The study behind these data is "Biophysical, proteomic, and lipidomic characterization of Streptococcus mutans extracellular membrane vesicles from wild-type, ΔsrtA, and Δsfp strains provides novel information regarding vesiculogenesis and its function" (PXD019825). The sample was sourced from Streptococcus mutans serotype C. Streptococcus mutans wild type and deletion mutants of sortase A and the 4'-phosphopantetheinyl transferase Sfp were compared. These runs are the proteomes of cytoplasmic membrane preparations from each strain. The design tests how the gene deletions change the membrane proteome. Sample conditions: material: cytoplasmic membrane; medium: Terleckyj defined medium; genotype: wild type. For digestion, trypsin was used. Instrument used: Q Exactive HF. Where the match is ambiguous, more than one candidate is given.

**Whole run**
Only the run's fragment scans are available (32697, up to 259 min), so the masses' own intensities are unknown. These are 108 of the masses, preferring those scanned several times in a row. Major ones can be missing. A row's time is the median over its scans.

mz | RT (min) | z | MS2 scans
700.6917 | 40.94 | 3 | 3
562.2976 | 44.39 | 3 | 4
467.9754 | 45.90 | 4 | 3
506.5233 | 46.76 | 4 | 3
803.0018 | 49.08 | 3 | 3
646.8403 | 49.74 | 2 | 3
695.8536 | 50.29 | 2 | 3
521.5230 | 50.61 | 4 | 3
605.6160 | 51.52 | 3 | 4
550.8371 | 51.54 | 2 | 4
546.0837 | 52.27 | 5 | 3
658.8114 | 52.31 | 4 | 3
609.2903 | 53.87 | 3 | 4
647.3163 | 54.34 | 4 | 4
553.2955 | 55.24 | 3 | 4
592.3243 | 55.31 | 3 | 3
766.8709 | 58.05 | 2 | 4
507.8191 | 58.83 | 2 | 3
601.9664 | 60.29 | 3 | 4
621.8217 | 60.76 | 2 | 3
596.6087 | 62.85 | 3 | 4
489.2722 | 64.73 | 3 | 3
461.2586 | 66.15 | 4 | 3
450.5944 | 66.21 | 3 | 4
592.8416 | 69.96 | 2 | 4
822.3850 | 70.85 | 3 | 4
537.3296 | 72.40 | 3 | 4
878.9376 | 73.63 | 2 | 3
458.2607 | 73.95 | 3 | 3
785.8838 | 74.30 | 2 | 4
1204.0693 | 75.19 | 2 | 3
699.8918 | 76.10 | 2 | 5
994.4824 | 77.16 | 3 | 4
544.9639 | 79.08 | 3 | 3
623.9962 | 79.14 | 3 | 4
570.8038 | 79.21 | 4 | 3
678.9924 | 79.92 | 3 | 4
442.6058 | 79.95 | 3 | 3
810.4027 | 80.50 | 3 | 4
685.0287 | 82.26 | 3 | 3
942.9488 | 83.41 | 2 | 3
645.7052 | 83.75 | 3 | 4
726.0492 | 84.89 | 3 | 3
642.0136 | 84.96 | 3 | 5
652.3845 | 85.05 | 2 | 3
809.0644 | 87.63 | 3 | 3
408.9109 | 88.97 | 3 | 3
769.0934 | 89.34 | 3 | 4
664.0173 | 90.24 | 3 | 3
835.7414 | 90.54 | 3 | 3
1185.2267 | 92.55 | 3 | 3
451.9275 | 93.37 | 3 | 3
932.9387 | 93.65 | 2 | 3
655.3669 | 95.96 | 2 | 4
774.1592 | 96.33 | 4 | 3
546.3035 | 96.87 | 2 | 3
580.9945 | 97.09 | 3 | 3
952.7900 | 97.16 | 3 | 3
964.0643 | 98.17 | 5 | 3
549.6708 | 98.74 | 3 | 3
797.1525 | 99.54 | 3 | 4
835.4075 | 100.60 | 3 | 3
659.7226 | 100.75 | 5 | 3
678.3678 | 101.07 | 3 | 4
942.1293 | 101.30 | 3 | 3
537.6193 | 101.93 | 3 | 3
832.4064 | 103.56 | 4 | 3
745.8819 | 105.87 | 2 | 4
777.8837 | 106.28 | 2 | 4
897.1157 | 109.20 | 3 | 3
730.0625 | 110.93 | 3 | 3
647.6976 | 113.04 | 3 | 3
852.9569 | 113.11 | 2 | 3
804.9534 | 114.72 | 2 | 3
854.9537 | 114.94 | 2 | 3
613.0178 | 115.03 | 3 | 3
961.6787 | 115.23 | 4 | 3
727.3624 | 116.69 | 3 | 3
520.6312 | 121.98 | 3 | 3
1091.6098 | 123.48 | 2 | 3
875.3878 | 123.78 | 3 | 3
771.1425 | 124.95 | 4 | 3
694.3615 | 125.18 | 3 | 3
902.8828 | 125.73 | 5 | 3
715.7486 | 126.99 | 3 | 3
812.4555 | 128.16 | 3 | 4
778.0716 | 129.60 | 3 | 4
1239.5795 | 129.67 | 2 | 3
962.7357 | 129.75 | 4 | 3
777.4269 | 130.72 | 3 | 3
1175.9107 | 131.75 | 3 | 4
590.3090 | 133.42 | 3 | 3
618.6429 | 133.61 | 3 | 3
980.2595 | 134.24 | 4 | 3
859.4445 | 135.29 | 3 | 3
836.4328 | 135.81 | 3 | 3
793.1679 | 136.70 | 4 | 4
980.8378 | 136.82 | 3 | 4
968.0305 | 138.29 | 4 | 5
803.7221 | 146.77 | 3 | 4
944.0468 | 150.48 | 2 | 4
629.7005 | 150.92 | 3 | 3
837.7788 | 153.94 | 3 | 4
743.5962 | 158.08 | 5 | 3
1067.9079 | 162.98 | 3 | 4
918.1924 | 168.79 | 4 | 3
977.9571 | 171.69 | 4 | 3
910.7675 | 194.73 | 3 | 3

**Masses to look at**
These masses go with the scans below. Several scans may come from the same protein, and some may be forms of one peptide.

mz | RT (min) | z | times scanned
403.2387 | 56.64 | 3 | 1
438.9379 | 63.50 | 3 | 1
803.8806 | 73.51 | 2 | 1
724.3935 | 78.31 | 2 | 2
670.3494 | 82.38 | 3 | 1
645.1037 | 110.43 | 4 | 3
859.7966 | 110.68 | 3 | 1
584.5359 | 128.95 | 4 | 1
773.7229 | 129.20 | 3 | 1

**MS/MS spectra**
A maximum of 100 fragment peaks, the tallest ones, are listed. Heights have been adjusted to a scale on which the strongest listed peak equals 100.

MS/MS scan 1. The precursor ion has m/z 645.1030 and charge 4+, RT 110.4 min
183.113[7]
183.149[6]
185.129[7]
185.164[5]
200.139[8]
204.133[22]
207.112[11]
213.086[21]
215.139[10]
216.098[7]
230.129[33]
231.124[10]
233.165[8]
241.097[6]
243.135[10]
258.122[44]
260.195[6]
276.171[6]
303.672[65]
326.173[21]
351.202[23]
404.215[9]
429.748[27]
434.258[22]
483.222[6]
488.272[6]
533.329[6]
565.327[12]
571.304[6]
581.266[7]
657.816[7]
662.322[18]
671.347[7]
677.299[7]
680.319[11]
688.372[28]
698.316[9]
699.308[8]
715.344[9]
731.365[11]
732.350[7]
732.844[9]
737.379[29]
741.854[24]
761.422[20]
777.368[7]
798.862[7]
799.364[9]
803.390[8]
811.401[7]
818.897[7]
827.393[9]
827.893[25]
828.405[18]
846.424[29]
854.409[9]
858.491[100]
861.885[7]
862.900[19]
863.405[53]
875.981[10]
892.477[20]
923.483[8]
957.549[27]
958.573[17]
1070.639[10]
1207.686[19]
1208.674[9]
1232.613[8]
Fragment ions: 260.195 -> y2 +IK | 434.258 -> y4 +SS | 533.329 -> y5 +V | 858.491 -> y8 +PDI | 429.748 -> y8^2 | 957.549 -> y9 +V | 1070.639 -> y10 +I | 1207.686 -> y11 +H | 258.122 -> b2 +WA | 715.344 -> b6 | 698.316 -> b6-NH3 | 811.401 -> b7-NH3 | 923.483 -> b8-H2O | 230.129 -> a2
Matches:
1. WAIETNILEDGKHIVPDIVSSIK (prob. 90%)

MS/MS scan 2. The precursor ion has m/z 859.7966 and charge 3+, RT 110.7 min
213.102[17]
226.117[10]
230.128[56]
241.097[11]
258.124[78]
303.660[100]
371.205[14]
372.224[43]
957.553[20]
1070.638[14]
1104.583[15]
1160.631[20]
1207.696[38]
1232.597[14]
The same neutral mass as scan 1, in a different charge state and at about the same time. Shared peaks include scan 1's b2, y9, y10 and y11.
Fragment ions: 957.553 -> y9 | 1070.638 -> y10 +I | 1207.696 -> y11 +H | 1160.631 -> y21^2 | 258.124 -> b2 +WA | 371.205 -> b3 +I | 230.128 -> a2
Matches:
1. WAIETNILEDGKHIVPDIVSSIK (prob. 60%)

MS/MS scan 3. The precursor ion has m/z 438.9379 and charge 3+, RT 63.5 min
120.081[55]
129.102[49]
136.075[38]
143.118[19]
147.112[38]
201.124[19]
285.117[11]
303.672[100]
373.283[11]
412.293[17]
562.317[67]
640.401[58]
Fragment ions: 147.112 -> y1 +K | 562.317 -> y6 | 412.293 -> b4 | 640.401 -> b6 +ID | 129.102 -> y1-H2O
Matches:
1. KLLGIDLGGTSIK (prob. 90%)

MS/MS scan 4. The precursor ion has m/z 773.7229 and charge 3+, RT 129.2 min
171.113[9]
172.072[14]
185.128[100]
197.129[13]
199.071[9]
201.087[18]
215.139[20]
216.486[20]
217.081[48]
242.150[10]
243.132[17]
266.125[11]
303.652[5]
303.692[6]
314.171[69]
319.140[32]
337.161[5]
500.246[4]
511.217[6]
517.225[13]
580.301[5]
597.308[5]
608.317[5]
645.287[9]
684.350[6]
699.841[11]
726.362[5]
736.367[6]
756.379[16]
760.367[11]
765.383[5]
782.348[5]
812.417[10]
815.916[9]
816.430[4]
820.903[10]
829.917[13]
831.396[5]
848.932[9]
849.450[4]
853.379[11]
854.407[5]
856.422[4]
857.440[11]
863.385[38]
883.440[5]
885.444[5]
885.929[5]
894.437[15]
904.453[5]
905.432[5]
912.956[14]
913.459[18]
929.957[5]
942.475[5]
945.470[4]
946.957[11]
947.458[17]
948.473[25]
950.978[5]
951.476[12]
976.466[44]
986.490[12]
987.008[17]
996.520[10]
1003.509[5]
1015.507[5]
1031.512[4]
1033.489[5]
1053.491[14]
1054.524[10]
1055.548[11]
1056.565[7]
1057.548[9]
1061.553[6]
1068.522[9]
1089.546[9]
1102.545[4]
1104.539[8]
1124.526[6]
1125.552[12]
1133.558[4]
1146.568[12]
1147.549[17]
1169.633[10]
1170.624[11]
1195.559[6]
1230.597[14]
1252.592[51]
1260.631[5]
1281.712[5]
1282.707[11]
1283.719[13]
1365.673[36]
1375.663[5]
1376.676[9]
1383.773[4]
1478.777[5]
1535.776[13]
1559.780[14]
Fragment ions: 760.367 -> y6 | 831.396 -> y7 +A | 1031.512 -> y9 +SL | 1102.545 -> y10 +A | 1230.597 -> y12 +GA | 946.957 -> y19^2 | 1003.509 -> y20^2 +L | 185.128 -> b2 +IA | 314.171 -> b3 +E | 863.385 -> b9 | 976.466 -> b10 +I | 1089.546 -> b11 +I | 1146.568 -> b12 +G | 1375.663 -> b15 +AAS | 1559.780 -> b17 +LA | 848.932 -> b18^2 +H | 912.956 -> b19^2 +Q | 986.490 -> b20^2 +F | 217.081 -> y2-H2O | 580.301 -> b6-H2O | 904.453 -> b19-NH3^2 | 948.473 -> a10 | 1061.553 -> a11 | 242.150 -> internal AGI | 337.161 -> internal AHQ | 913.459 -> b19^2 isotope | 947.458 -> y19^2 isotope
Matches:
1. IAELGNDAGIIGAASLAHQFLES + a sodium ion in place of a proton (+21.982 Da) (site open) (prob. 90%)

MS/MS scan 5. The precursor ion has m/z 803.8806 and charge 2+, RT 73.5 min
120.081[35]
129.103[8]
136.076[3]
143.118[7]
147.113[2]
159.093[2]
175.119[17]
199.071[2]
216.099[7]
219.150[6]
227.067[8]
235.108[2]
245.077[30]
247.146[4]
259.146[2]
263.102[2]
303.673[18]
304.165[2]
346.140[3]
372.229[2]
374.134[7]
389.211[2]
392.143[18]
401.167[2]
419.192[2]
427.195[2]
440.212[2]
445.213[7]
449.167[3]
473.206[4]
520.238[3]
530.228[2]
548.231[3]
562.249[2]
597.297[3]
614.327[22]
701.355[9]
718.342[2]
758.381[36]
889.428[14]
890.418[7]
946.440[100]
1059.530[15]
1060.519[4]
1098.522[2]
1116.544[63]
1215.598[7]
Fragment ions: 175.119 -> y1 +R | 389.211 -> y3 +VD | 614.327 -> y6 +PGA | 701.355 -> y7 +S | 758.381 -> y8 +G | 889.428 -> y9 +M | 445.213 -> y9^2 | 946.440 -> y10 +G | 1059.530 -> y11 +I | 1116.544 -> y12 +G | 1215.598 -> y13 +V | 245.077 -> b2 +ED | 392.143 -> b3 +F | 548.231 -> b5 +VG | 718.342 -> b7 +IG | 597.297 -> y6-NH3 | 1098.522 -> y12-H2O | 227.067 -> b2-H2O | 374.134 -> b3-H2O | 473.206 -> b4-H2O | 530.228 -> b5-H2O | 520.238 -> a5 | 219.150 -> internal FV-CO | 235.108 -> internal DF-CO | 247.146 -> internal FV | 263.102 -> internal DF | 304.165 -> internal FVG | 419.192 -> internal DFVG | 440.212 -> internal PGAVD | 120.081 -> imm. F
Matches:
1. EDFVGIGMGSPGAVDR (prob. 99%)

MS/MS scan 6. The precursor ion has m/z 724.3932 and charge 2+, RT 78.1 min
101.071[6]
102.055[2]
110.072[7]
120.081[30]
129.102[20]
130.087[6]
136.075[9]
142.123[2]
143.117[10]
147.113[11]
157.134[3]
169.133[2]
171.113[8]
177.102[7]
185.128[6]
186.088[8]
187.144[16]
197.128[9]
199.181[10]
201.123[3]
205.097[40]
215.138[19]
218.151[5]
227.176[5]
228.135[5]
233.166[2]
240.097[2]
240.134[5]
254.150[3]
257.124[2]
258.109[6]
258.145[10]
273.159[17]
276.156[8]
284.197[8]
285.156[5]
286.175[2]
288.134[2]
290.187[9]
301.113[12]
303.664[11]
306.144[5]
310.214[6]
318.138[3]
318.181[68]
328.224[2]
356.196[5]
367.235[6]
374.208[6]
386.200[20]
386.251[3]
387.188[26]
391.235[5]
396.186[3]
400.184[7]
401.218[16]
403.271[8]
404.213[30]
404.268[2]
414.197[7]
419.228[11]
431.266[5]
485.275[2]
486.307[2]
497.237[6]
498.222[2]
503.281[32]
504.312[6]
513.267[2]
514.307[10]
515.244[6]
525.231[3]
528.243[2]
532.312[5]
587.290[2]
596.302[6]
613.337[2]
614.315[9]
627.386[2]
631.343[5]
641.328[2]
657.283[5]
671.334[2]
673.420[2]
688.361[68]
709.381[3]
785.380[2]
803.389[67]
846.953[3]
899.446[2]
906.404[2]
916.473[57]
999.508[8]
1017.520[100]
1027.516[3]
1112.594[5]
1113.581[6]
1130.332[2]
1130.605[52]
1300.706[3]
Fragment ions: 147.113 -> y1 +K | 276.156 -> y2 +E | 404.213 -> y3 +Q | 503.281 -> y4 +V | 631.343 -> y5 +Q | 688.361 -> y6 +G | 803.389 -> y7 +D | 916.473 -> y8 +L | 1017.520 -> y9 +T | 1130.605 -> y10 +L | 1300.706 -> y12 +GI | 205.097 -> b2 +FG | 318.181 -> b3 +I | 431.266 -> b4 +L | 532.312 -> b5 +T | 129.102 -> y1-H2O | 130.087 -> y1-NH3 | 258.145 -> y2-H2O | 386.200 -> y3-H2O | 387.188 -> y3-NH3 | 485.275 -> y4-H2O | 614.315 -> y5-NH3 | 671.334 -> y6-NH3 | 785.380 -> y7-H2O | 899.446 -> y8-NH3 | 999.508 -> y9-H2O | 1112.594 -> y10-H2O | 1113.581 -> y10-NH3 | 514.307 -> b5-H2O | 627.386 -> b6-H2O | 177.102 -> a2 | 290.187 -> a3 | 403.271 -> a4 | 143.117 -> internal GI-CO | 171.113 -> internal GI | 186.088 -> internal GQ | 187.144 -> internal LT-CO | 197.128 -> internal LT-H2O | 199.181 -> internal IL-CO | 215.138 -> internal LT | 227.176 -> internal IL | 228.135 -> internal QV | 240.097 -> internal QE-H2O | 258.109 -> internal QE | 284.197 -> internal GIL | 285.156 -> internal GQV | 301.113 -> internal DGQ | 310.214 -> internal ILT-H2O | 328.224 -> internal ILT | 400.184 -> internal DGQV | 414.197 -> internal LDGQ | 101.071 -> imm. Q | 102.055 -> imm. E | 120.081 -> imm. F
Matches:
1. FGILTLDGQVQEK (prob. 99%)

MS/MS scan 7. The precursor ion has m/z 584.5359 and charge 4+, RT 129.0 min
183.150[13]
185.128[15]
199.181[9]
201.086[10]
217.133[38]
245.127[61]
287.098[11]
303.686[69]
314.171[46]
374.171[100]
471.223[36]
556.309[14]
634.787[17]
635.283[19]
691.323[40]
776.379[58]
Fragment ions: 634.787 -> y12^2 | 691.323 -> y13^2 +I | 776.379 -> y15^2 +GI | 185.128 -> b2 +IA | 314.171 -> b3 +E | 287.098 -> internal GND | 635.283 -> y12^2 isotope
Matches:
1. IAELGNDAGIIGAASLAHQFLES plus a calcium ion in place of two protons (+37.947 Da), site not determined (prob. 40%)

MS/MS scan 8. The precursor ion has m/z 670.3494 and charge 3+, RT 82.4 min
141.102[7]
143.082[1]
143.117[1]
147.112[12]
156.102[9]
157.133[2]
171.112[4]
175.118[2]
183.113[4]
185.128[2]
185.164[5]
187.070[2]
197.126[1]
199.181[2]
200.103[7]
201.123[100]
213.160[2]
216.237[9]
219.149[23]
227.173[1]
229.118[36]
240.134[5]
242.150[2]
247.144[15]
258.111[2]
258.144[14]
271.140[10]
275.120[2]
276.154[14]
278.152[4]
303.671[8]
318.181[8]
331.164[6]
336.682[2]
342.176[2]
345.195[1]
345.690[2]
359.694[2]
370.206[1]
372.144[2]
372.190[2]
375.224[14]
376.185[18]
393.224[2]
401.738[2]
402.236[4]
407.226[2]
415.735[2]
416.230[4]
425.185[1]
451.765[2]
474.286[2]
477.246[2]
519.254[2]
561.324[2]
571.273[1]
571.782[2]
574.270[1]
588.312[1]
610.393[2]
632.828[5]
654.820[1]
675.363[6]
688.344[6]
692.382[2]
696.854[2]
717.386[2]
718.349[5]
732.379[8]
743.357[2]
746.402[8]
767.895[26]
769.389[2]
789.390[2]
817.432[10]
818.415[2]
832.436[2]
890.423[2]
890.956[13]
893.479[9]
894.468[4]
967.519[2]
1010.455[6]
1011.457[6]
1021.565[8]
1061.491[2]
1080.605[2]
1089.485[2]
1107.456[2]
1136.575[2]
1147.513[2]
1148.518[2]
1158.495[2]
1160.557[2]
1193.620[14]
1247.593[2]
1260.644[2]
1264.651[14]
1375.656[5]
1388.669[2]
Fragment ions: 147.112 -> y1 +K | 276.154 -> y2 +E | 375.224 -> y3 +V | 474.286 -> y4 +V | 561.324 -> y5 +S | 675.363 -> y6 +N | 746.402 -> y7 +A | 893.479 -> y8 +F | 1021.565 -> y9 +K | 1136.575 -> y10 +D | 1193.620 -> y11 +G | 1264.651 -> y12 +A | 632.828 -> y12^2 | 696.854 -> y13^2 +Q | 732.379 -> y14^2 +A | 767.895 -> y15^2 +A | 817.432 -> y16^2 +V | 890.956 -> y17^2 +F | 229.118 -> b2 +DI | 376.185 -> b3 +F | 258.144 -> y2-H2O | 588.312 -> y11-H2O^2 | 688.344 -> y13-NH3^2 | 201.123 -> a2 | 143.082 -> internal AA | 143.117 -> internal VA-CO | 171.112 -> internal VA | 200.103 -> internal AQ | 219.149 -> internal FV-CO | 242.150 -> internal VAA | 247.144 -> internal FV | 271.140 -> internal AAQ | 318.181 -> internal FVA | 342.176 -> internal AAQA | 370.206 -> internal VAAQ
Matches:
1. DIFVAAQAGDKFANSVVEK (prob. 99%)

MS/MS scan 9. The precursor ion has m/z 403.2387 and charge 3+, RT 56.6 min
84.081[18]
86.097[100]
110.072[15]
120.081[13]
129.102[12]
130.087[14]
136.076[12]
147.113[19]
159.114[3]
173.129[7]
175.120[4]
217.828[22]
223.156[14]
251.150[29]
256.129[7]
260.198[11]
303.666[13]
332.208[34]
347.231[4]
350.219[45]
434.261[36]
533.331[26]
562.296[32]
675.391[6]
Compared with scan 1, this peptide measures about 1369.69 Da lighter. Recurring here: scan 1's y2, y4 and y5.
Fragment ions: 147.113 -> y1 +K | 260.198 -> y2 +I | 347.231 -> y3 +S | 434.261 -> y4 +S | 533.331 -> y5 +V | 251.150 -> b2 +HI | 350.219 -> b3 +V | 562.296 -> b5 +PD | 675.391 -> b6 +I | 129.102 -> y1-H2O | 130.087 -> y1-NH3 | 332.208 -> b3-H2O | 223.156 -> a2 | 84.081 -> imm. K-NH3 | 86.097 -> imm. L/I | 110.072 -> imm. H
Matches:
1. HIVPDIVSSIK (prob. 99%)

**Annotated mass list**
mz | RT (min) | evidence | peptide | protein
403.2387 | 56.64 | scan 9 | HIVPDIVSSIK | glk
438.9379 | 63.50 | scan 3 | KLLGIDLGGTSIK | glk
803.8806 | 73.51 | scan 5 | EDFVGIGMGSPGAVDR | glk
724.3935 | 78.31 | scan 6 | FGILTLDGQVQEK | glk
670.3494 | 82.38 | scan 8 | DIFVAAQAGDKFANSVVEK | glk
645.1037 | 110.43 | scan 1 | WAIETNILEDGKHIVPDIVSSIK | glk
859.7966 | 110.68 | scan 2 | WAIETNILEDGKHIVPDIVSSIK (uncertain) | glk, if the peptide is right
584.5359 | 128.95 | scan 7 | IAELGNDAGIIGAASLAHQFLES plus a calcium ion in place of two protons (+37.947 Da), site not determined (only a guess) | glk, if the peptide is right
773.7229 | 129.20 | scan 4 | IAELGNDAGIIGAASLAHQFLES, carrying a sodium ion in place of a proton (+21.982 Da) at an undetermined site | glk

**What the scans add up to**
- Scans 1, 3, 4, 5, 6, 8 and 9: 7 peptides of Glucokinase (glk, Q8DVE8). These scans cover residues 4-52, 63-78, 225-243 and 301-323 of its 323 residues. Scans 2 and 7 may belong here too.